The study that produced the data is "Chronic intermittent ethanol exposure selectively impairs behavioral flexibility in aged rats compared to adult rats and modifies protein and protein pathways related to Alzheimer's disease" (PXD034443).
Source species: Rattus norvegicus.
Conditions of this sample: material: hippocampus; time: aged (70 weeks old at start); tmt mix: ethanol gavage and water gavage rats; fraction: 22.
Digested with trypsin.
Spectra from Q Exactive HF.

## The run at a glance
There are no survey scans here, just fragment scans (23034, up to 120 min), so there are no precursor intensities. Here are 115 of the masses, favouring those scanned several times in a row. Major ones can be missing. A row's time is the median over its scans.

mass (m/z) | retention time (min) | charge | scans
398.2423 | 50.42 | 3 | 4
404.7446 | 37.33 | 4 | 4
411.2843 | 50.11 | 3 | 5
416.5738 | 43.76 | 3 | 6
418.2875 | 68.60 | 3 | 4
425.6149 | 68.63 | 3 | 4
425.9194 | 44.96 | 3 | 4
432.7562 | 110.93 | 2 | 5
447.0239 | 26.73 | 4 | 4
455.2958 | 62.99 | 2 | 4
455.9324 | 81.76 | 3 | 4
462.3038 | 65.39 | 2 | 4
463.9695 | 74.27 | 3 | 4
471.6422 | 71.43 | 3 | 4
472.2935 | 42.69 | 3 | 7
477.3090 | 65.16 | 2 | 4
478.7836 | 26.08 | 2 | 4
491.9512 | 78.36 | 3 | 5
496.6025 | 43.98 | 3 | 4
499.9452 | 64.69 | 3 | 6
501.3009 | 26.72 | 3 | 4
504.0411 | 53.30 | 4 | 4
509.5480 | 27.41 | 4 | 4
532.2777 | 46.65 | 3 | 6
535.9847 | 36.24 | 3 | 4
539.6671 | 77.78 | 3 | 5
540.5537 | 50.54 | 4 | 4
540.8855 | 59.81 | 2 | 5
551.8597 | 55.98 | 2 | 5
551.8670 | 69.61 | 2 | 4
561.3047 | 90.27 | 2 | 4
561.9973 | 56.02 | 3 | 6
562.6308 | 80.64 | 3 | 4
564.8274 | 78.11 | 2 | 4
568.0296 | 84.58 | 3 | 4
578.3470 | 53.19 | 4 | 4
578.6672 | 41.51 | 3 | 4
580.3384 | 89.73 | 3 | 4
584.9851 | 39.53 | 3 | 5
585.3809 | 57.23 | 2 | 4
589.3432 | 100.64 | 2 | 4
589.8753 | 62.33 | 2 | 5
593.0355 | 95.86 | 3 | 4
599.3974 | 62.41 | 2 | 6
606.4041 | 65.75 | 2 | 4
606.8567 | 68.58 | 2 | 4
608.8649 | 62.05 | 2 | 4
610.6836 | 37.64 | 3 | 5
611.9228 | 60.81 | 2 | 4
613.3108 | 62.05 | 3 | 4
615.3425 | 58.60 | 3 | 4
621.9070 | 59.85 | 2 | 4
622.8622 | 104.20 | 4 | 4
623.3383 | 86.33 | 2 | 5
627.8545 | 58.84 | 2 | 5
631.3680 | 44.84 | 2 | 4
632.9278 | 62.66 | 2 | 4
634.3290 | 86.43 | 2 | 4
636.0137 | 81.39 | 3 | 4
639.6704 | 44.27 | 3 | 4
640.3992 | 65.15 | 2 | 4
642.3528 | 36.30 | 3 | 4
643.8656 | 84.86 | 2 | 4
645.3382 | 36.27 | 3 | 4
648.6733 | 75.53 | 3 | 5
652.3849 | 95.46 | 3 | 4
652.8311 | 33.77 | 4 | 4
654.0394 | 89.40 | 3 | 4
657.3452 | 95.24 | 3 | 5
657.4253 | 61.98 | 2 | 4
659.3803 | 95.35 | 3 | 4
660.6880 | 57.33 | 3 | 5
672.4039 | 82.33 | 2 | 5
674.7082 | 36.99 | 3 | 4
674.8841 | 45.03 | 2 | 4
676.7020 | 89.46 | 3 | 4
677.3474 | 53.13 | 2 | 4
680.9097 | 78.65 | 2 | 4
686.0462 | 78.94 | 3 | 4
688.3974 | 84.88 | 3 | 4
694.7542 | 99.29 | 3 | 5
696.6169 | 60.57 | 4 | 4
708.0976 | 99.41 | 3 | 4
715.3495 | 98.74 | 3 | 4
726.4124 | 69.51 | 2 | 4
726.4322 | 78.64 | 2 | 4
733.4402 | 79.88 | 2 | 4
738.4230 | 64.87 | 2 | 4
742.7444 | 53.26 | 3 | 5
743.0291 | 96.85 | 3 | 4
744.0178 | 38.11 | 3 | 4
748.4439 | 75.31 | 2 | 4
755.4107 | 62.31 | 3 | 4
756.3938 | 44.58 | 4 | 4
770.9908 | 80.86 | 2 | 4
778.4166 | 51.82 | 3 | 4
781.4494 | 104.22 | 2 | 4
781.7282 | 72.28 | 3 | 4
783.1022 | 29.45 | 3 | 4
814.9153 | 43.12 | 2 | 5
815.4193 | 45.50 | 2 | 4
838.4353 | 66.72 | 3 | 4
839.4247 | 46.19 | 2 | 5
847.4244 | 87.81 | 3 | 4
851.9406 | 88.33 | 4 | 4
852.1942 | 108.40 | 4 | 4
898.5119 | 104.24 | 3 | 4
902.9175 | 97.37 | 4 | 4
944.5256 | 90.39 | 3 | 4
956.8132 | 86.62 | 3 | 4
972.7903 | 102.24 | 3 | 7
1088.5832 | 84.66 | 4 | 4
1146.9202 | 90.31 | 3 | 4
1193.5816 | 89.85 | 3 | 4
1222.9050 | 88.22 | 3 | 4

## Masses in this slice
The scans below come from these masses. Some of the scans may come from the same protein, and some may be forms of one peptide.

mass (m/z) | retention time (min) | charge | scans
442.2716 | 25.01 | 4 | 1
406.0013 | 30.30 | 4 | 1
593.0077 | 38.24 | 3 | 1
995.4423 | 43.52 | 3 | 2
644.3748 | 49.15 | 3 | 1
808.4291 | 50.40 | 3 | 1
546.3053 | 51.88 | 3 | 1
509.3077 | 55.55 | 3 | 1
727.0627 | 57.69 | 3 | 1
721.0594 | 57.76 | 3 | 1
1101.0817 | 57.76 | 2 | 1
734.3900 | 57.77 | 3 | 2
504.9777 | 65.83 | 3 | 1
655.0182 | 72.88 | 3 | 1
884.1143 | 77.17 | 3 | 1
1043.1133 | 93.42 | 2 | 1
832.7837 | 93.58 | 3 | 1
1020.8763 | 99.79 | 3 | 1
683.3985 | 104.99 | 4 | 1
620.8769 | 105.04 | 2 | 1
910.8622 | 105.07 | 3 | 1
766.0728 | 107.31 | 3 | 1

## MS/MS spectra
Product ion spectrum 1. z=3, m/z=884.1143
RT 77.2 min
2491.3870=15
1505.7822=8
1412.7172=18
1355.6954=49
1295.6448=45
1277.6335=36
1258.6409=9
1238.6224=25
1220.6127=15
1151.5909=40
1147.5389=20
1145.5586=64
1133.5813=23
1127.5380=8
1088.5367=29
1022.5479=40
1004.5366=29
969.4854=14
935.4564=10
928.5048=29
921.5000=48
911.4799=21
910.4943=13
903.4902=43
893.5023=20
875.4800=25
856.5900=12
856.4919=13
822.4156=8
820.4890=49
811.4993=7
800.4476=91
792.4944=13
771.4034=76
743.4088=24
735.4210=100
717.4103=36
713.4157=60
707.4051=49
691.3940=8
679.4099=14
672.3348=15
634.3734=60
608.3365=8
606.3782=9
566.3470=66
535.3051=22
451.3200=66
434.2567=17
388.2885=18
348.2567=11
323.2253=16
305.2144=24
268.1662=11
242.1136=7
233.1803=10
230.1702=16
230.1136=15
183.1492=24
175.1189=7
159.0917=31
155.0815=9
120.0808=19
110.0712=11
ID: [+304.2071]-ETVTWTESGPLGC[+57.0215]QSFDK[+304.2071]
Estimated confidence: 0.99
Competing matches: none
From: Similar to sphingosine kinase type 1-interacting protein (Predicted) (Sphkap, A6JWC2)
Interpreted peaks: 451.3200 y1 | 566.3470 y2 | 713.4157 y3 | 800.4476 y4 | 928.5048 y5 | 1088.5367 y6 | 1145.5586 y7 | 1258.6409 y8 | 1355.6954 y9 | 1412.7172 y10 | 434.2567 b1 | 535.3051 b2 | 634.3734 b3 | 735.4210 b4 | 921.5000 b5 | 1022.5479 b6 | 1151.5909 b7 | 1238.6224 b8 | 1295.6448 b9 | 1505.7822 b11 | 910.4943 y5-H2O | 911.4799 y5-NH3 | 1127.5380 y7-H2O | 717.4103 b4-H2O | 903.4902 b5-H2O | 1004.5366 b6-H2O | 1133.5813 b7-H2O | 1220.6127 b8-H2O | 1277.6335 b9-H2O | 606.3782 a3 | 893.5023 a5 | 155.0815 internal-GP | 242.1136 internal-SGP | 268.1662 internal-GPL | 120.0808 imm(F) | 159.0917 imm(W) | 305.2144 cleaved tag

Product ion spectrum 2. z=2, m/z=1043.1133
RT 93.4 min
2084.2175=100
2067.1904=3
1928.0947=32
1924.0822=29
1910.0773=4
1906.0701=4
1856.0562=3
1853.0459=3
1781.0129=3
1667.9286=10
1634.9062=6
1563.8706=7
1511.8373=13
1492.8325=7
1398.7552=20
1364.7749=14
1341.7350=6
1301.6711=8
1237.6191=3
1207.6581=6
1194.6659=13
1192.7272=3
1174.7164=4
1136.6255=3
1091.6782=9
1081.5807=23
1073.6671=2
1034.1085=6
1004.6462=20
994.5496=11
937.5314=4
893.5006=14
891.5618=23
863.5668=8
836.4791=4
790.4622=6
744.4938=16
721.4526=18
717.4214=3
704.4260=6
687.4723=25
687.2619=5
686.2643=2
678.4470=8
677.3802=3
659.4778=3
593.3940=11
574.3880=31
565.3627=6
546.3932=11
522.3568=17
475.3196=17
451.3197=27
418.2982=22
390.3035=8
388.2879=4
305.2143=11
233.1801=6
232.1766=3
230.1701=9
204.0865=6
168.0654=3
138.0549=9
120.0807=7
ID: [+304.2071]-LGVLGFLSTGDQAAK[+304.2071]
Estimated confidence: 0.99
Competing matches: none
From: Neuroligin-2 (Nlgn2, Q62888) (or a close relative)
Interpreted peaks: 451.3197 y1 | 522.3568 y2 | 593.3940 y3 | 721.4526 y4 | 836.4791 y5 | 893.5006 y6 | 994.5496 y7 | 1081.5807 y8 | 1194.6659 y9 | 1341.7350 y10 | 1398.7552 y11 | 1511.8373 y12 | 1667.9286 y14 | 418.2982 b1 | 475.3196 b2 | 574.3880 b3 | 687.4723 b4 | 744.4938 b5 | 891.5618 b6 | 1004.6462 b7 | 1091.6782 b8 | 1192.7272 b9 | 1364.7749 b11 | 1492.8325 b12 | 1563.8706 b13 | 1634.9062 b14 | 704.4260 y4-NH3 | 1073.6671 b8-H2O | 1174.7164 b9-H2O | 390.3035 a1 | 546.3932 a3 | 659.4778 a4 | 863.5668 a6 | 1034.1085 p-H2O++ | 120.0807 imm(F) | 305.2143 cleaved tag

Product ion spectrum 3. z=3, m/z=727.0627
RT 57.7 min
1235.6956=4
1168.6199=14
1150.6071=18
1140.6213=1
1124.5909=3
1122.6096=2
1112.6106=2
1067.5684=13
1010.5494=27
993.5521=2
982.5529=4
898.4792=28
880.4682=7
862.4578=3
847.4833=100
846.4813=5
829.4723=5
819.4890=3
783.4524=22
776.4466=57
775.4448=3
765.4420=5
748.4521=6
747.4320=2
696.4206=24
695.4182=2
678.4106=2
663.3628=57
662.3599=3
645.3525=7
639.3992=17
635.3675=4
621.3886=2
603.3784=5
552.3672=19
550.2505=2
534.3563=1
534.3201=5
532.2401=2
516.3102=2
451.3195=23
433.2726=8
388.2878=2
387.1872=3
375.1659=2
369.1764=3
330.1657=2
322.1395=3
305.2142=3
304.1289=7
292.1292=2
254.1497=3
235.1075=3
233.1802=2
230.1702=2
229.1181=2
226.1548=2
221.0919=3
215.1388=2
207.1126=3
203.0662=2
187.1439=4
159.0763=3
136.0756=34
ID: [+304.2071]-QTEIAYGTLDSGSTK[+304.2071]
Estimated confidence: 0.99
Competing matches: none
From: Glutamate receptor 3 (Gria3, P19492) (or a close relative)
Interpreted peaks: 451.3195 y1 | 552.3672 y2 | 639.3992 y3 | 696.4206 y4 | 783.4524 y5 | 898.4792 y6 | 1112.6106 y8 | 433.2726 b1 | 534.3201 b2 | 663.3628 b3 | 776.4466 b4 | 847.4833 b5 | 1010.5494 b6 | 1067.5684 b7 | 1168.6199 b8 | 534.3563 y2-H2O | 621.3886 y3-H2O | 678.4106 y4-H2O | 765.4420 y5-H2O | 880.4682 y6-H2O | 993.5521 y7-H2O | 516.3102 b2-H2O | 645.3525 b3-H2O | 829.4723 b5-H2O | 1150.6071 b8-H2O | 635.3675 a3 | 748.4521 a4 | 819.4890 a5 | 982.5529 a6 | 1140.6213 a8 | 159.0763 internal-GT | 187.1439 internal-TL-CO | 203.0662 internal-DS | 207.1126 internal-AY-CO | 215.1388 internal-TL | 221.0919 internal-YG | 229.1181 internal-LD | 235.1075 internal-AY | 292.1292 internal-AYG | 304.1289 internal-YGT-H2O | 322.1395 internal-YGT | 330.1657 internal-TLD | 387.1872 internal-GTLD | 136.0756 imm(Y) | 305.2142 cleaved tag

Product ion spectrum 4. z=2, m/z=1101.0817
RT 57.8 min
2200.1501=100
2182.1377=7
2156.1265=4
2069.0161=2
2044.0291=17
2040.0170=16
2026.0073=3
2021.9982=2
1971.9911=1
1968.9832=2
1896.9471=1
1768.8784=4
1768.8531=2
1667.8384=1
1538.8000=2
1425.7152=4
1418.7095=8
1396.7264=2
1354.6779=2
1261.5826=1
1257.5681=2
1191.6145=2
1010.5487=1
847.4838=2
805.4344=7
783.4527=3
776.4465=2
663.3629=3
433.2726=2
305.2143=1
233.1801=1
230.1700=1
Compared with scan 3, this peptide measures about 21.98 Da heavier. The peaks in common include that scan's b1, b3, b4, b5, b6 and y5.
ID: [+304.2071]-QTEIAYGTLDSGSTK[+304.2071], carrying a sodium ion in place of a proton (+21.982 Da) at an undetermined site
Estimated confidence: 0.90
Competing matches: none
From: Glutamate receptor 3 (Gria3, P19492) (or a close relative)
Interpreted peaks: 783.4527 y5 | 1191.6145 y9 | 1354.6779 y10 | 1425.7152 y11 | 1538.8000 y12 | 1667.8384 y13 | 1768.8784 y14 | 433.2726 b1 | 663.3629 b3 | 776.4465 b4 | 847.4838 b5 | 1010.5487 b6 | 1418.7095 b10 | 305.2143 cleaved tag

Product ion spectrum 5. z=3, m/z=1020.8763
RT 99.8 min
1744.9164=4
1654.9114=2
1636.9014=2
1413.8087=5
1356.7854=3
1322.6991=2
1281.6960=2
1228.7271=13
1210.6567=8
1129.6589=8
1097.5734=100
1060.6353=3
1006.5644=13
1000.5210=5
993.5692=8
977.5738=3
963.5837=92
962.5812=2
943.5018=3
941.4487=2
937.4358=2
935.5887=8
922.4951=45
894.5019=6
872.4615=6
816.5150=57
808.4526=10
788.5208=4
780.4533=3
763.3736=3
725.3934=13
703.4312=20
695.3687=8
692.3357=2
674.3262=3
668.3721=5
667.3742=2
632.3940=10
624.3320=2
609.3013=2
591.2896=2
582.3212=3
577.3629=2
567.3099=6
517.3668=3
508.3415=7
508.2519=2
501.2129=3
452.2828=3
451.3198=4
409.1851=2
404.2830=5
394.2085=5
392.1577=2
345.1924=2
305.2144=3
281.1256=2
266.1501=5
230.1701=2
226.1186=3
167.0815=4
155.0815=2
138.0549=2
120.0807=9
ID: unidentified

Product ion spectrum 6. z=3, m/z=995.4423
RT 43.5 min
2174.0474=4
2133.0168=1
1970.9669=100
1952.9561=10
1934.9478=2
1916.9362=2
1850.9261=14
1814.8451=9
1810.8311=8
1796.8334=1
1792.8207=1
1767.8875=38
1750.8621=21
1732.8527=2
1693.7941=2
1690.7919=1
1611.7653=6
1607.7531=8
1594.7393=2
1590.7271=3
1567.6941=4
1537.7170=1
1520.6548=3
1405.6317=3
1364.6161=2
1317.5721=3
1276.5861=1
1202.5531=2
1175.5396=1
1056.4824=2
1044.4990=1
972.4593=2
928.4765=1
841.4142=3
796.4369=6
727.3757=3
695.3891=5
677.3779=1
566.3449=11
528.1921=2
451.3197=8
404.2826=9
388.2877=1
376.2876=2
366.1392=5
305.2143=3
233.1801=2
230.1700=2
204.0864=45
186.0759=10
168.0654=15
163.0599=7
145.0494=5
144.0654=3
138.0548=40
ID: [+304.2071]-VYC[+57.0215]N[+1216.4229]MTEDK[+304.2071]
Estimated confidence: 0.90
Competing matches: none
From: Contactin associated protein 2 (Cntnap2, A0A8I6GH02)
Interpreted peaks: 451.3197 y1 | 566.3449 y2 | 695.3891 y3 | 796.4369 y4 | 1364.6161 y8 | 404.2826 b1 | 727.3757 b3 | 841.4142 b4 | 972.4593 b5 | 1202.5531 b7 | 1317.5721 b8 | 677.3779 y3-H2O | 1056.4824 b6-NH3 | 376.2876 a1 | 138.0548 HexNAc fragment | 144.0654 HexNAc fragment | 168.0654 HexNAc-2H2O | 186.0759 HexNAc-H2O | 204.0864 HexNAc | 366.1392 HexHexNAc | 528.1921 Hex2HexNAc | 1767.8875 Y0 | 1970.9669 Y1 | 2174.0474 Y2 | 305.2143 cleaved tag

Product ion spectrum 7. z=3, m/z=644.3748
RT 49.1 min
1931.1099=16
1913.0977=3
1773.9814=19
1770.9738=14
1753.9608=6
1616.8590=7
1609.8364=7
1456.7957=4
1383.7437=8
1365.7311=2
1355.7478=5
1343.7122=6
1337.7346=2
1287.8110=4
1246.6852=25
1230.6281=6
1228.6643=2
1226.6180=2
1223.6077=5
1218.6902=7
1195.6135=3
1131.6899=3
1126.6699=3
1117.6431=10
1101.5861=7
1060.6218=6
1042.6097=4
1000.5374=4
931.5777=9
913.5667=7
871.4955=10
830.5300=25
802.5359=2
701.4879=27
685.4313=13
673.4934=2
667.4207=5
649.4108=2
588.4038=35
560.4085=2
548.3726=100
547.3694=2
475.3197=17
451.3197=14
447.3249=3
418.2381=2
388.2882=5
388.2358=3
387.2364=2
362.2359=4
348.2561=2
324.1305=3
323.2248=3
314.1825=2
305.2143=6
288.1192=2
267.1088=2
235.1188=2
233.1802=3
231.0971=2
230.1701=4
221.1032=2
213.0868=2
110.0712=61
ID: [+304.2071]-GIIIETEGEHPK[+304.2071]
Estimated confidence: 0.99
Competing matches: none
From: Sodium/calcium exchanger 3 (Slc8a3, P70549)
Interpreted peaks: 451.3197 y1 | 548.3726 y2 | 685.4313 y3 | 871.4955 y5 | 1000.5374 y6 | 1101.5861 y7 | 1230.6281 y8 | 1343.7122 y9 | 1456.7957 y10 | 362.2359 b1 | 475.3197 b2 | 588.4038 b3 | 701.4879 b4 | 830.5300 b5 | 931.5777 b6 | 1060.6218 b7 | 1117.6431 b8 | 1246.6852 b9 | 1383.7437 b10 | 667.4207 y3-H2O | 913.5667 b6-H2O | 1042.6097 b7-H2O | 1228.6643 b9-H2O | 1365.7311 b10-H2O | 447.3249 a2 | 560.4085 a3 | 673.4934 a4 | 802.5359 a5 | 1218.6902 a9 | 1355.7478 a10 | 1931.1099 p | 213.0868 internal-ET-H2O | 231.0971 internal-ET | 235.1188 internal-HP | 267.1088 internal-EH | 288.1192 internal-TEG | 324.1305 internal-GEH | 110.0712 imm(H) | 305.2143 cleaved tag

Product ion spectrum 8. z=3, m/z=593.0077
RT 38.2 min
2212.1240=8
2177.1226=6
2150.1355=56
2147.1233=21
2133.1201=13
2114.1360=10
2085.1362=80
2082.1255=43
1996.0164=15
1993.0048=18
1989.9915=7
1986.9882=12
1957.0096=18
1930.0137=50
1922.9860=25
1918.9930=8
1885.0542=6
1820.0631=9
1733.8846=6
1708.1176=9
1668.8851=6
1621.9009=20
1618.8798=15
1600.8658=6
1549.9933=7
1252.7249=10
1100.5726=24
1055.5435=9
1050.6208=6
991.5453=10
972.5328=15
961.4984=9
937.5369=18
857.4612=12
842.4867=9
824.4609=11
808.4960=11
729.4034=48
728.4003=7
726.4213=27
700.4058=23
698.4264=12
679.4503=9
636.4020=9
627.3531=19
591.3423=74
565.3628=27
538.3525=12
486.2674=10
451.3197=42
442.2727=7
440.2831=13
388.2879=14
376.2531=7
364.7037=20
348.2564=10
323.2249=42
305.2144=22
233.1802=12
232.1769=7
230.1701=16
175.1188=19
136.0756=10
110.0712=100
ID: [+304.2071]-TANHLEELNK[+304.2071]
Estimated confidence: 0.90
Competing matches: none
From: BAG family molecular chaperone regulator 1 (Bag1, B0K019)
Interpreted peaks: 451.3197 y1 | 565.3628 y2 | 591.3423 b3 | 728.4003 b4 | 364.7037 b4++ | 824.4609 b5-NH3 | 700.4058 a4 | 110.0712 imm(H) | 305.2144 cleaved tag

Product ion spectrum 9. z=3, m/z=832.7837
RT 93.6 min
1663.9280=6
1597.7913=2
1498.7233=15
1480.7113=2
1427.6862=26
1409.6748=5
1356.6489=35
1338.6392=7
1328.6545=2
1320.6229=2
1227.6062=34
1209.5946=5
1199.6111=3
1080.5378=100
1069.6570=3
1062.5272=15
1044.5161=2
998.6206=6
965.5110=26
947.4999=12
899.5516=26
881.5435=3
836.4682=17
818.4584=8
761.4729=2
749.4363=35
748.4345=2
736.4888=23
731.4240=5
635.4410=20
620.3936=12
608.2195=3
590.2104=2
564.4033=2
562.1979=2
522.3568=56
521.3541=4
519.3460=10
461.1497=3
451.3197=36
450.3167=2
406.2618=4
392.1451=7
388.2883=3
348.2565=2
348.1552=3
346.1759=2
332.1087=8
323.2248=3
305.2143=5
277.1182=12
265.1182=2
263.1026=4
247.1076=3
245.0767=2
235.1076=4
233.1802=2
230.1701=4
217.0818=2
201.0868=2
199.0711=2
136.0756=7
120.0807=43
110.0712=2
ID: [+304.2071]-TLTESEDFEAAVYTLAK[+304.2071]
Estimated confidence: 0.99
Competing matches: none
From: N-acylethanolamine-hydrolyzing acid amidase (Naaa, Q5KTC7)
Interpreted peaks: 451.3197 y1 | 522.3568 y2 | 635.4410 y3 | 736.4888 y4 | 899.5516 y5 | 998.6206 y6 | 1069.6570 y7 | 406.2618 b1 | 519.3460 b2 | 620.3936 b3 | 749.4363 b4 | 836.4682 b5 | 965.5110 b6 | 1080.5378 b7 | 1227.6062 b8 | 1356.6489 b9 | 1427.6862 b10 | 1498.7233 b11 | 1597.7913 b12 | 881.5435 y5-H2O | 731.4240 b4-H2O | 818.4584 b5-H2O | 947.4999 b6-H2O | 1062.5272 b7-H2O | 1209.5946 b8-H2O | 1338.6392 b9-H2O | 1409.6748 b10-H2O | 1480.7113 b11-H2O | 1199.6111 a8 | 1328.6545 a9 | 199.0711 internal-ES-H2O | 201.0868 internal-EA | 217.0818 internal-ES | 235.1076 internal-DF-CO | 245.0767 internal-ED | 247.1076 internal-YT-H2O | 263.1026 internal-DF | 265.1182 internal-YT | 277.1182 internal-FE | 332.1087 internal-SED | 348.1552 internal-FEA | 392.1451 internal-EDF | 461.1497 internal-ESED | 120.0807 imm(F) | 136.0756 imm(Y) | 305.2143 cleaved tag

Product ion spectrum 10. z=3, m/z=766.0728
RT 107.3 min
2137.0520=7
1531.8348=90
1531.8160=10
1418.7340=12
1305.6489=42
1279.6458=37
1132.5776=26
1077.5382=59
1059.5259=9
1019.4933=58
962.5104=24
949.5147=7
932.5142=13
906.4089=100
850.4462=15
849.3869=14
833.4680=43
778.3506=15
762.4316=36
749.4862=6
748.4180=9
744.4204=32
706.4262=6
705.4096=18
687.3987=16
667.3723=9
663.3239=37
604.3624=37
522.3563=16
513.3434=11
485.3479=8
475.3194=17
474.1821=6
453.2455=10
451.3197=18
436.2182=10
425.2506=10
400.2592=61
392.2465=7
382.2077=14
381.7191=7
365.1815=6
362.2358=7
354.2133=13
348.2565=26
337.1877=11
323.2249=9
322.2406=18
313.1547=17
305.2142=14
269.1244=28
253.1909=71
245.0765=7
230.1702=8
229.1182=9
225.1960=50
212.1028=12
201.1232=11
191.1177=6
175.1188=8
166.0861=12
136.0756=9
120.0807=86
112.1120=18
ID: [+304.2071]-GIETGAEDIDILPNGLAFF
Estimated confidence: 0.99
Competing matches: none
From: Serum paraoxonase/arylesterase 2 (Pon2, Q6AXM8)
Interpreted peaks: 166.0861 y1 | 313.1547 y2 | 362.2358 b1 | 475.3194 b2 | 604.3624 b3 | 705.4096 b4 | 762.4316 b5 | 833.4680 b6 | 962.5104 b7 | 1077.5382 b8 | 1305.6489 b10 | 1418.7340 b11 | 1531.8160 b12 | 687.3987 b4-H2O | 744.4204 b5-H2O | 1059.5259 b8-H2O | 269.1244 internal-PNG | 382.2077 internal-LPNG | 453.2455 internal-PNGLA | 120.0807 imm(F) | 305.2142 cleaved tag

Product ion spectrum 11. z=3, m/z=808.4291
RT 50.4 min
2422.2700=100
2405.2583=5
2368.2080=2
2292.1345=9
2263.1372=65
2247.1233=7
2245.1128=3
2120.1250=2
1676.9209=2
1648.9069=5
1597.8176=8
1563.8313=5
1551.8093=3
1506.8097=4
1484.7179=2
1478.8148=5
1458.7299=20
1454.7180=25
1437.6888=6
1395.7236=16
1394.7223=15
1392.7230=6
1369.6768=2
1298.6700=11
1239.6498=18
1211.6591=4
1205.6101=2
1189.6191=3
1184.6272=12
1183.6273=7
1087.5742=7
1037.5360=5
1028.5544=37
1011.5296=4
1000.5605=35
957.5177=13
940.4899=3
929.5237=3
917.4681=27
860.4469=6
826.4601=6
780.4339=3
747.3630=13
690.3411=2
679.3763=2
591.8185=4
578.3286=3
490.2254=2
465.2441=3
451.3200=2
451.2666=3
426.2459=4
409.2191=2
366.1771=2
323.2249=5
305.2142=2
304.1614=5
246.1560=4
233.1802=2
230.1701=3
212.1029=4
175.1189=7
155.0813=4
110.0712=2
ID: [+304.2071]-RGGGGPGGGAPGGPGLGLGSLGEER
Estimated confidence: 0.99
Competing matches: none
From: Neuroligin-2 (Nlgn2, Q62888)
Interpreted peaks: 175.1189 y1 | 304.1614 y2 | 490.2254 y4 | 690.3411 y6 | 747.3630 y7 | 860.4469 y8 | 917.4681 y9 | 1087.5742 y11 | 1184.6272 y12 | 1298.6700 y14 | 1395.7236 y15 | 957.5177 b9 | 1028.5544 b10 | 591.8185 b12++ | 1239.6498 b13 | 1506.8097 b16 | 1563.8313 b17 | 1676.9209 b18 | 2120.1250 b23 | 940.4899 b9-NH3 | 1011.5296 b10-NH3 | 929.5237 a9 | 1000.5605 a10 | 1211.6591 a13 | 1478.8148 a16 | 212.1029 internal-GGP | 366.1771 internal-PGGPG | 305.2142 cleaved tag

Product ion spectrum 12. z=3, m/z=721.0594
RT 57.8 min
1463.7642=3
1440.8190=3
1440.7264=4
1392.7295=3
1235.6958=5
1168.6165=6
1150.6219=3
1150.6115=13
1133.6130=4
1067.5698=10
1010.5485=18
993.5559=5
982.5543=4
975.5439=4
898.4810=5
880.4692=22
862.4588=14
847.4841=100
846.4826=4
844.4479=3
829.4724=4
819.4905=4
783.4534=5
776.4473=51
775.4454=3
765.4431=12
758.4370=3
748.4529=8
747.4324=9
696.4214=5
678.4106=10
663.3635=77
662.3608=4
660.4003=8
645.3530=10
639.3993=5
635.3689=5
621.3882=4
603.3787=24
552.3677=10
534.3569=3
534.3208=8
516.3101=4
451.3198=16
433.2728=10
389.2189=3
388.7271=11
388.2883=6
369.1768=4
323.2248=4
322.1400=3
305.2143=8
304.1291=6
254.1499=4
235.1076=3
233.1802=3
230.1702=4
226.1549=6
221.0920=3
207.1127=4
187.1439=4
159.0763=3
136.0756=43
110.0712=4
ID: [+304.2071]-QTEIAYGTLDS[-18.0106]GSTK[+304.2071]
Estimated confidence: 0.35
Competing matches: [+304.2071]-QTEIAYGTLDSGS[-18.0106]TK[+304.2071] (0.25); [+304.2071]-QTEIAYGTLD[-18.0106]SGSTK[+304.2071] (0.25)
Too few site-determining ions to place the modification firmly.
From: Glutamate receptor 3 (Gria3, P19492) (or a close relative)
Interpreted peaks under the best match: 451.3198 y1 | 552.3677 y2 | 639.3993 y3 | 696.4214 y4 | 765.4431 y5 | 880.4692 y6 | 993.5559 y7 | 433.2728 b1 | 534.3208 b2 | 663.3635 b3 | 776.4473 b4 | 847.4841 b5 | 1010.5485 b6 | 1067.5698 b7 | 1168.6165 b8 | 534.3569 y2-H2O | 621.3882 y3-H2O | 678.4106 y4-H2O | 747.4324 y5-H2O | 862.4588 y6-H2O | 975.5439 y7-H2O | 1133.6130 y9-H2O | 516.3101 b2-H2O | 645.3530 b3-H2O | 758.4370 b4-H2O | 829.4724 b5-H2O | 1150.6115 b8-H2O | 635.3689 a3 | 748.4529 a4 | 819.4905 a5 | 982.5543 a6 | 159.0763 internal-GT | 207.1127 internal-AY-CO | 221.0920 internal-YG | 235.1076 internal-AY | 304.1291 internal-YGT-H2O | 322.1400 internal-YGT | 136.0756 imm(Y) | 305.2143 cleaved tag

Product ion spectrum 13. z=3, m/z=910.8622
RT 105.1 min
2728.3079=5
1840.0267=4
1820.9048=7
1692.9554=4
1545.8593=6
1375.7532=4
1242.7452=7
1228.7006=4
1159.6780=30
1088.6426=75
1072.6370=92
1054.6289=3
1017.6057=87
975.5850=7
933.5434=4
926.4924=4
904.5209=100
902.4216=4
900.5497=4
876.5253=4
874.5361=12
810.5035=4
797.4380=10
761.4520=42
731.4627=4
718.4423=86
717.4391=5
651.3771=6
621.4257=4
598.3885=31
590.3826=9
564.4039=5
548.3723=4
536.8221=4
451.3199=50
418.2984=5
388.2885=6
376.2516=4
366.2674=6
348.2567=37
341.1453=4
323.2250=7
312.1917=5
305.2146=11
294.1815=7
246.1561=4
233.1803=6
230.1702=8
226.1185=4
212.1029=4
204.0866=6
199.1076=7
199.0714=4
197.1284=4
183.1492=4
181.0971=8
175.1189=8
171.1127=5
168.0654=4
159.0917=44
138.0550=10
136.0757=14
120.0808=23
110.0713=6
ID: [+304.2071]-ATLQWIAASELGIPTIYFK[+304.2071]
Estimated confidence: 0.99
Competing matches: none
From: Similar to sphingosine kinase type 1-interacting protein (Predicted) (Sphkap, A6JWC2)
Interpreted peaks: 451.3199 y1 | 598.3885 y2 | 761.4520 y3 | 874.5361 y4 | 975.5850 y5 | 1072.6370 y6 | 536.8221 y6++ | 1242.7452 y8 | 376.2516 b1 | 590.3826 b3 | 718.4423 b4 | 904.5209 b5 | 1017.6057 b6 | 1088.6426 b7 | 1159.6780 b8 | 1375.7532 b10 | 1545.8593 b12 | 1054.6289 y6-H2O | 1228.7006 b9-H2O | 1840.0267 b15-NH3 | 348.2567 a1 | 876.5253 a5 | 171.1127 internal-LG | 181.0971 internal-PT-H2O | 199.1076 internal-PT | 294.1815 internal-IPT-H2O | 312.1917 internal-IPT | 120.0808 imm(F) | 136.0757 imm(Y) | 159.0917 imm(W) | 305.2146 cleaved tag

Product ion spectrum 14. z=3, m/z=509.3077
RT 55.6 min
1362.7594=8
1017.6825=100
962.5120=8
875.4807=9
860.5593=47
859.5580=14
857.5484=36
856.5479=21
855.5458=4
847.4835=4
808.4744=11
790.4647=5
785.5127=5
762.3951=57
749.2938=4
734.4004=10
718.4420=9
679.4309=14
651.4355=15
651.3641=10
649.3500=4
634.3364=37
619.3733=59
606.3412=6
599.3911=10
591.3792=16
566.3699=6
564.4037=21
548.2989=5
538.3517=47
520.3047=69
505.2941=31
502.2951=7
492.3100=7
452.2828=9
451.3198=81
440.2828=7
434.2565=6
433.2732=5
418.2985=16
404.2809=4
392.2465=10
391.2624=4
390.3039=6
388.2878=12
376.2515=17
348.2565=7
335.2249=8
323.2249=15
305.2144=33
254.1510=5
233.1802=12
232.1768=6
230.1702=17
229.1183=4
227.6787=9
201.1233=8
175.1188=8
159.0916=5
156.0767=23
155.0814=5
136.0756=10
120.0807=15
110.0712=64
ID: [+304.2071]-SQVVEDLK[+304.2071]
Estimated confidence: 0.99
Competing matches: none
From: Dishevelled associated activator of morphogenesis 2 (Daam2, A0A0G2K988)
Interpreted peaks: 451.3198 y1 | 564.4037 y2 | 679.4309 y3 | 808.4744 y4 | 392.2465 b1 | 520.3047 b2 | 619.3733 b3 | 718.4420 b4 | 847.4835 b5 | 962.5120 b6 | 790.4647 y4-H2O | 502.2951 b2-H2O | 492.3100 a2 | 591.3792 a3 | 305.2144 cleaved tag

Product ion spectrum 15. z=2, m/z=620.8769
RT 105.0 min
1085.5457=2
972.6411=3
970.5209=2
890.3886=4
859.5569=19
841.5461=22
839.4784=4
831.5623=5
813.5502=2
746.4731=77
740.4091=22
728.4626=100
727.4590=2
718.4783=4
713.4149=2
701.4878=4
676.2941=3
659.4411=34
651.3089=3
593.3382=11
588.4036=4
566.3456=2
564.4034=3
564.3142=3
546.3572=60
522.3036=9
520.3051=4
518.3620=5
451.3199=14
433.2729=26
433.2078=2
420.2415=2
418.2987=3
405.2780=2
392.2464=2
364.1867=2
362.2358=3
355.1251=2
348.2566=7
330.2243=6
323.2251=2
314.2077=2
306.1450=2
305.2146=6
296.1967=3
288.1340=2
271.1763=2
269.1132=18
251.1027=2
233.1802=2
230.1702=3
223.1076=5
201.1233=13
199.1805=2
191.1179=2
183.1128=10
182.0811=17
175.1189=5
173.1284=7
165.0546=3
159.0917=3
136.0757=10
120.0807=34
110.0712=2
ID: [+304.2071]-GAILSLLSY
Estimated confidence: 0.99
Competing matches: none
From: Glutamate receptor 3 (Gria3, P19492)
Interpreted peaks: 182.0811 y1 | 269.1132 y2 | 362.2358 b1 | 433.2729 b2 | 546.3572 b3 | 659.4411 b4 | 746.4731 b5 | 859.5569 b6 | 972.6411 b7 | 251.1027 y2-H2O | 364.1867 y3-H2O | 728.4626 b5-H2O | 841.5461 b6-H2O | 405.2780 a2 | 518.3620 a3 | 718.4783 a5 | 831.5623 a6 | 173.1284 internal-LS-CO | 183.1128 internal-LS-H2O | 201.1233 internal-LS | 296.1967 internal-ILS-H2O | 314.2077 internal-ILS | 136.0757 imm(Y) | 305.2146 cleaved tag

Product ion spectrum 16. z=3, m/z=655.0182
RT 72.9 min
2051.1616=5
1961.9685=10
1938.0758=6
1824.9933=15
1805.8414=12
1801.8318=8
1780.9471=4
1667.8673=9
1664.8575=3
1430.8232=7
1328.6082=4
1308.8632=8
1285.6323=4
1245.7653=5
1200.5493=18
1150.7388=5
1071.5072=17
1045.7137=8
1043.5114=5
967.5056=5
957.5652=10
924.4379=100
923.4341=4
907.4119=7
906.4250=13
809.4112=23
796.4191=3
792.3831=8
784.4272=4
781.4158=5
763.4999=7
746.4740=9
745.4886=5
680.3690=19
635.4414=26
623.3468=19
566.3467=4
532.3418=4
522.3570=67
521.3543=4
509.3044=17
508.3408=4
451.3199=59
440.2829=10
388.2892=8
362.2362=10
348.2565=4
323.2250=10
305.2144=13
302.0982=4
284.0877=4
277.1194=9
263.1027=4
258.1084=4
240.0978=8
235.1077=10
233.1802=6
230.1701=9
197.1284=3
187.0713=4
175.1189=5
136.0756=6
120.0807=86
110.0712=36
ID: [+304.2071]-GFNGEDFEQLAK[+304.2071]
Estimated confidence: 0.99
Competing matches: none
From: Consortin, connexin sorting protein (Cnst, A0A8I5ZKG8)
Interpreted peaks: 451.3199 y1 | 522.3570 y2 | 635.4414 y3 | 763.4999 y4 | 362.2362 b1 | 509.3044 b2 | 623.3468 b3 | 680.3690 b4 | 809.4112 b5 | 924.4379 b6 | 1071.5072 b7 | 1200.5493 b8 | 1328.6082 b9 | 745.4886 y4-H2O | 746.4740 y4-NH3 | 792.3831 b5-NH3 | 906.4250 b6-H2O | 907.4119 b6-NH3 | 781.4158 a5 | 1043.5114 a7 | 187.0713 internal-GE | 235.1077 internal-DF-CO | 240.0978 internal-EQ-H2O | 258.1084 internal-EQ | 263.1027 internal-DF | 277.1194 internal-FE | 284.0877 internal-GED-H2O | 302.0982 internal-GED | 120.0807 imm(F) | 305.2144 cleaved tag

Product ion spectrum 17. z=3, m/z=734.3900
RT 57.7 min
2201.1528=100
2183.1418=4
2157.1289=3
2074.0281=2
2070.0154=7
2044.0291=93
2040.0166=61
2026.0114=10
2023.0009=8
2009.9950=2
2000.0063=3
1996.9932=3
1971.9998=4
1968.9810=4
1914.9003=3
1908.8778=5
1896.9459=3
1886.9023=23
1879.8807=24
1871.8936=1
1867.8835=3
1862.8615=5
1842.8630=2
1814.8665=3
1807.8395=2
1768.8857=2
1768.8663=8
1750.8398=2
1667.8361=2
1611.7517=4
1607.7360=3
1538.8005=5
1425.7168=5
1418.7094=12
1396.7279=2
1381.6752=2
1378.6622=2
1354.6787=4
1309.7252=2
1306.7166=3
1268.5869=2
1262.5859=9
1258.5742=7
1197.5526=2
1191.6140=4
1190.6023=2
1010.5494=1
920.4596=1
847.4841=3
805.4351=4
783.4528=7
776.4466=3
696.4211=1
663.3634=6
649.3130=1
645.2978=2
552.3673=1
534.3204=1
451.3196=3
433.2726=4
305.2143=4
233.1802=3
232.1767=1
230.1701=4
ID: [+304.2071]-QTEIAYGTLDSGSTK[+304.2071], carrying a sodium ion in place of a proton (+21.982 Da) at an undetermined site
Estimated confidence: 0.40
Competing matches: none
From: Glutamate receptor 3 (Gria3, P19492) (or a close relative), if the peptide is right
Interpreted peaks: 451.3196 y1 | 552.3673 y2 | 696.4211 y4 | 783.4528 y5 | 920.4596 y6 | 1191.6140 y9 | 1354.6787 y10 | 1425.7168 y11 | 1538.8005 y12 | 1667.8361 y13 | 1768.8857 y14 | 433.2726 b1 | 534.3204 b2 | 663.3634 b3 | 776.4466 b4 | 847.4841 b5 | 1010.5494 b6 | 1418.7094 b10 | 1750.8398 b14 | 2201.1528 p | 305.2143 cleaved tag

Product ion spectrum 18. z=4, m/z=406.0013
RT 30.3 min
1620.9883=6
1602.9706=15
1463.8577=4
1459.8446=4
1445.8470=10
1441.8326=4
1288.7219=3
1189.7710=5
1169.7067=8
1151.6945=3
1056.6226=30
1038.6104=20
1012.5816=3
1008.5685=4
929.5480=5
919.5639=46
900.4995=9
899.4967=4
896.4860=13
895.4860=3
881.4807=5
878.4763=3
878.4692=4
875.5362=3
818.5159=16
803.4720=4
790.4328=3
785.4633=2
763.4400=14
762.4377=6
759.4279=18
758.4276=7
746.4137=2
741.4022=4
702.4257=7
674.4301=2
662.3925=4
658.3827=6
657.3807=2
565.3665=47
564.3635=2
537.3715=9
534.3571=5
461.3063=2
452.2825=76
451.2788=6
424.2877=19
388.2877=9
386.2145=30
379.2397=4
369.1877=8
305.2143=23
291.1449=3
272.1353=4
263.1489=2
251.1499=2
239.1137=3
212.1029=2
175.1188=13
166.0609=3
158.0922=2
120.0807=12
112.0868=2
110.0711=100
ID: [+304.2071]-FIHTK[+304.2071]PNR
Estimated confidence: 0.99
Competing matches: none
From: Neuroligin-2 (Nlgn2, Q62888) (or a close relative)
Interpreted peaks: 175.1188 y1 | 386.2145 y3 | 818.5159 y4 | 919.5639 y5 | 1056.6226 y6 | 1169.7067 y7 | 452.2825 b1 | 565.3665 b2 | 702.4257 b3 | 803.4720 b4 | 158.0922 y1-NH3 | 272.1353 y2-NH3 | 369.1877 y3-NH3 | 451.2788 y5-H2O++ | 1038.6104 y6-H2O | 1151.6945 y7-H2O | 785.4633 b4-H2O | 424.2877 a1 | 537.3715 a2 | 674.4301 a3 | 1620.9883 p | 212.1029 internal-PN | 239.1137 internal-HT | 251.1499 internal-IH | 534.3571 internal-TK[+304.2071] | 110.0711 imm(H) | 112.0868 imm(R-NH3) | 120.0807 imm(F) | 305.2143 cleaved tag

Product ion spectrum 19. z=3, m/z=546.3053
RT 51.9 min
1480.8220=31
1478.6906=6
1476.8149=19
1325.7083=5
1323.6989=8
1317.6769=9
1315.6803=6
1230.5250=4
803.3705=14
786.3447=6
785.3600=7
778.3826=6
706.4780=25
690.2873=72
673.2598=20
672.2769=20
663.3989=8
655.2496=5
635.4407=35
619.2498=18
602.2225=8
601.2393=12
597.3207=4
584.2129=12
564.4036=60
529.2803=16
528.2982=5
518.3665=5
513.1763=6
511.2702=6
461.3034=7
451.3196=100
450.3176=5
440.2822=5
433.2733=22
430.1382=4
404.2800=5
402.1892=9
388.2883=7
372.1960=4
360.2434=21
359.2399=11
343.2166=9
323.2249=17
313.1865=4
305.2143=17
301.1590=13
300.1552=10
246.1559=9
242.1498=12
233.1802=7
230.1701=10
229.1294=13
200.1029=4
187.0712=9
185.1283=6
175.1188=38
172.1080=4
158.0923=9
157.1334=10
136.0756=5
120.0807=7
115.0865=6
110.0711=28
ID: QGNM[+15.9949]TAALQAALK[+304.2071]
Estimated confidence: 0.99
Competing matches: none
From: Actin-related protein 2/3 complex subunit 5 (Arpc5, Q4KLF8)
Interpreted peaks: 451.3196 y1 | 564.4036 y2 | 635.4407 y3 | 706.4780 y4 | 619.2498 b6 | 690.2873 b7 | 803.3705 b8 | 430.1382 b4-NH3 | 601.2393 b6-H2O | 602.2225 b6-NH3 | 672.2769 b7-H2O | 673.2598 b7-NH3 | 785.3600 b8-H2O | 786.3447 b8-NH3 | 158.0923 a2 | 157.1334 internal-AL-CO | 172.1080 internal-QA-CO | 185.1283 internal-AL | 200.1029 internal-QA | 242.1498 internal-LQ | 313.1865 internal-ALQ | 305.2143 cleaved tag

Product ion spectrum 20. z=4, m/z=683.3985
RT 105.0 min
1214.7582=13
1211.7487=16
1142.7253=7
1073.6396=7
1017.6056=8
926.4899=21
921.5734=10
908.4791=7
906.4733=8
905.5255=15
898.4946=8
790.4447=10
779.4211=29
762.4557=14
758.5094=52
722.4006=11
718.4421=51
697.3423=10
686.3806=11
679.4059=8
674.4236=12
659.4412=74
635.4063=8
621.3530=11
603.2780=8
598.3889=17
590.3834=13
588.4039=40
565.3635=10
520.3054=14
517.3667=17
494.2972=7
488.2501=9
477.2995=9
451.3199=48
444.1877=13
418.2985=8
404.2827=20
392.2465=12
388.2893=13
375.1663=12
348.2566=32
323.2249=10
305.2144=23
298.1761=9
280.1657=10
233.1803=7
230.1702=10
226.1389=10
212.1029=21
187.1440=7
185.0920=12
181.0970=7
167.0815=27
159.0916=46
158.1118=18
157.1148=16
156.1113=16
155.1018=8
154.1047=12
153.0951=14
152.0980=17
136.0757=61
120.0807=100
The same neutral mass as scan 13, at another charge and at about the same time. Shared peaks include scan 13's b3, b4, b6, y1 and y2.
ID: [+304.2071]-ATLQWIAASELGIPTIYFK[+304.2071]
Estimated confidence: 0.90
Competing matches: none
From: Similar to sphingosine kinase type 1-interacting protein (Predicted) (Sphkap, A6JWC2)
Interpreted peaks: 451.3199 y1 | 598.3889 y2 | 477.2995 b2 | 590.3834 b3 | 718.4421 b4 | 1017.6056 b6 | 905.5255 y14-NH3++ | 348.2566 a1 | 120.0807 imm(F) | 136.0757 imm(Y) | 159.0916 imm(W) | 305.2144 cleaved tag

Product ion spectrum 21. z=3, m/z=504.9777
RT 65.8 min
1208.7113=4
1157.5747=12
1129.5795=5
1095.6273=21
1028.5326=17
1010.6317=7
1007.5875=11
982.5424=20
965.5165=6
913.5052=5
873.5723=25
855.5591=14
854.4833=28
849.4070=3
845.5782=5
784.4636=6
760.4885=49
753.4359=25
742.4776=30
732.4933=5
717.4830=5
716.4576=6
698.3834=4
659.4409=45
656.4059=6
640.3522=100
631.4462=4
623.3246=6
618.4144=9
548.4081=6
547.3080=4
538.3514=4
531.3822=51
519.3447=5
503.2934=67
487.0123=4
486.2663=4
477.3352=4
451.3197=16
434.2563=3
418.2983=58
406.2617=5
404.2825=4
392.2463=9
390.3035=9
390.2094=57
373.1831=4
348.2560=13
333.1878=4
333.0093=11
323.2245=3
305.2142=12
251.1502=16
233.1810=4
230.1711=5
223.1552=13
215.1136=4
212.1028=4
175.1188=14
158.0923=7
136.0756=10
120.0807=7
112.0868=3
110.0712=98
ID: [+304.2071]-LLQTLHLGTGR
Estimated confidence: 0.99
Competing matches: none
From: Teneurin transmembrane protein 1 (Tenm1, A0ABK0LR19)
Interpreted peaks: 175.1188 y1 | 333.1878 y3 | 390.2094 y4 | 503.2934 y5 | 640.3522 y6 | 753.4359 y7 | 854.4833 y8 | 982.5424 y9 | 1095.6273 y10 | 418.2983 b1 | 531.3822 b2 | 659.4409 b3 | 760.4885 b4 | 873.5723 b5 | 1010.6317 b6 | 158.0923 y1-NH3 | 215.1136 y2-NH3 | 373.1831 y4-NH3 | 486.2663 y5-NH3 | 623.3246 y6-NH3 | 965.5165 y9-NH3 | 742.4776 b4-H2O | 855.5591 b5-H2O | 390.3035 a1 | 631.4462 a3 | 732.4933 a4 | 845.5782 a5 | 223.1552 internal-LH-CO | 251.1502 internal-LH | 110.0712 imm(H) | 112.0868 imm(R-NH3) | 305.2142 cleaved tag

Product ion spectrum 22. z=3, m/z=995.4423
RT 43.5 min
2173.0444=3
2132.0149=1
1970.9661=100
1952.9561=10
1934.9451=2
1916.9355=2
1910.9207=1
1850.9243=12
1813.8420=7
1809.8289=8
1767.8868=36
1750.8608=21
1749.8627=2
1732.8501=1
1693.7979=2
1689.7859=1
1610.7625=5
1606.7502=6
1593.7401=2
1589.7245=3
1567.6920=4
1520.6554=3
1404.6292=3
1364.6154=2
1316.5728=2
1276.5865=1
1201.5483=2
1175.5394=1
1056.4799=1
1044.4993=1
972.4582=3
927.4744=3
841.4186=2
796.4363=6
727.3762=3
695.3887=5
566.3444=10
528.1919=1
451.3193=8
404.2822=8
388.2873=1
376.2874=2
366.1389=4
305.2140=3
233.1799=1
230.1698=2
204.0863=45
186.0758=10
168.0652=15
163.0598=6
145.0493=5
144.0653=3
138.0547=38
ID: [+304.2071]-VYC[+57.0215]N[+1216.4229]MTEDK[+304.2071]
Estimated confidence: 0.90
Competing matches: none
From: Contactin associated protein 2 (Cntnap2, A0A8I6GH02)
Interpreted peaks: 451.3193 y1 | 566.3444 y2 | 695.3887 y3 | 796.4363 y4 | 927.4744 y5 | 1201.5483 y7 | 1364.6154 y8 | 404.2822 b1 | 727.3762 b3 | 841.4186 b4 | 972.4582 b5 | 1056.4799 b6-NH3 | 376.2874 a1 | 138.0547 HexNAc fragment | 144.0653 HexNAc fragment | 168.0652 HexNAc-2H2O | 186.0758 HexNAc-H2O | 204.0863 HexNAc | 366.1389 HexHexNAc | 528.1919 Hex2HexNAc | 1767.8868 Y0 | 1970.9661 Y1 | 305.2140 cleaved tag

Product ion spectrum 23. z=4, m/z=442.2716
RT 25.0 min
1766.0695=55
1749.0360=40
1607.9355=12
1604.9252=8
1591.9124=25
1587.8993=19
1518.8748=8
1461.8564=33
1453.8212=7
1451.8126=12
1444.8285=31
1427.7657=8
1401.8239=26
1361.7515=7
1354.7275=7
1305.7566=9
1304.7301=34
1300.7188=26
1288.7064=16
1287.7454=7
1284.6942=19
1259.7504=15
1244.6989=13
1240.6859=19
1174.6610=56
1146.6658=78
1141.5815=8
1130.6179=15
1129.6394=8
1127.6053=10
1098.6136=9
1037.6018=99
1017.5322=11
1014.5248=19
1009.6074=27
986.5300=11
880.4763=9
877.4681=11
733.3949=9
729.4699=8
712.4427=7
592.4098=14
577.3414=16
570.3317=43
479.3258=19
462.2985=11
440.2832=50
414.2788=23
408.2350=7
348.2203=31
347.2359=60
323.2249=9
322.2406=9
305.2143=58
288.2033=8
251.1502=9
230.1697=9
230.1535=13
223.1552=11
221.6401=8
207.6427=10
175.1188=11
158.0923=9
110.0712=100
ID: unassigned

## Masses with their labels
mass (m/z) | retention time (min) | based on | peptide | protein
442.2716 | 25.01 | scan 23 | no label | -
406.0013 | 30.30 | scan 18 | [+304.2071]-FIHTK[+304.2071]PNR | Nlgn2 (or a close relative)
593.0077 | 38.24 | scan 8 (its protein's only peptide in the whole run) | [+304.2071]-TANHLEELNK[+304.2071] | Bag1 (rests on one peptide)
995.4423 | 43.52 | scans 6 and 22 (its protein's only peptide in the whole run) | [+304.2071]-VYC[+57.0215]N[+1216.4229]MTEDK[+304.2071] | Cntnap2 (rests on one peptide)
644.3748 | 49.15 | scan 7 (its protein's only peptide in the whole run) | [+304.2071]-GIIIETEGEHPK[+304.2071] | Slc8a3 (rests on one peptide)
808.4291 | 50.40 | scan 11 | [+304.2071]-RGGGGPGGGAPGGPGLGLGSLGEER | Nlgn2
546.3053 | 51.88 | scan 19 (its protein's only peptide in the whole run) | QGNM[+15.9949]TAALQAALK[+304.2071] | Arpc5 (rests on one peptide)
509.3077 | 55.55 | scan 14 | [+304.2071]-SQVVEDLK[+304.2071] | Daam2
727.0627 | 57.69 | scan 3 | [+304.2071]-QTEIAYGTLDSGSTK[+304.2071] | Gria3 (or a close relative)
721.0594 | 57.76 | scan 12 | [+304.2071]-QTEIAYGTLDS[-18.0106]GSTK[+304.2071] (site uncertain) | Gria3 (or a close relative)
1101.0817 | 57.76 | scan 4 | [+304.2071]-QTEIAYGTLDSGSTK[+304.2071] + a sodium ion in place of a proton (+21.982 Da) (site open) | Gria3 (or a close relative)
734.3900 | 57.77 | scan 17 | [+304.2071]-QTEIAYGTLDSGSTK[+304.2071] plus a sodium ion in place of a proton (+21.982 Da), site not determined (only a guess) | Gria3 (or a close relative), if the peptide is right
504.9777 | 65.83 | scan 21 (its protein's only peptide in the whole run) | [+304.2071]-LLQTLHLGTGR | Tenm1 (rests on one peptide)
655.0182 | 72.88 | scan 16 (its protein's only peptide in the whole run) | [+304.2071]-GFNGEDFEQLAK[+304.2071] | Cnst (rests on one peptide)
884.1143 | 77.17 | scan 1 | [+304.2071]-ETVTWTESGPLGC[+57.0215]QSFDK[+304.2071] | Sphkap
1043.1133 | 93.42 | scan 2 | [+304.2071]-LGVLGFLSTGDQAAK[+304.2071] | Nlgn2 (or a close relative)
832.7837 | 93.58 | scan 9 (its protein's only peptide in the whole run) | [+304.2071]-TLTESEDFEAAVYTLAK[+304.2071] | Naaa (rests on one peptide)
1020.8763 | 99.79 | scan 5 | no label | -
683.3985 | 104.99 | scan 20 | [+304.2071]-ATLQWIAASELGIPTIYFK[+304.2071] | Sphkap
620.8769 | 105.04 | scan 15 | [+304.2071]-GAILSLLSY | Gria3
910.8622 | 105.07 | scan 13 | [+304.2071]-ATLQWIAASELGIPTIYFK[+304.2071] | Sphkap
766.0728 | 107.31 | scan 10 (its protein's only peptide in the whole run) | [+304.2071]-GIETGAEDIDILPNGLAFF | Pon2 (rests on one peptide)

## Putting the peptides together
- Scans 1, 13 and 20: 2 peptides of Similar to sphingosine kinase type 1-interacting protein (Predicted) (Sphkap, A6JWC2). These scans cover residues 761-778 and 1653-1671 of its 1727 residues.
- Scans 2, 11 and 18: 3 peptides of Neuroligin-2 (Nlgn2, Q62888). These scans cover residues 16-40, 216-230 and 557-564 of its 836 residues. 2 of the peptides could also come from a close relative.
- Scans 3, 4, 12 and 15: 2 peptides of Glutamate receptor 3 (Gria3, P19492). These scans cover residues 141-149 and 668-682 of its 888 residues. 1 of the peptides could also come from a close relative. Scan 17 may belong here too.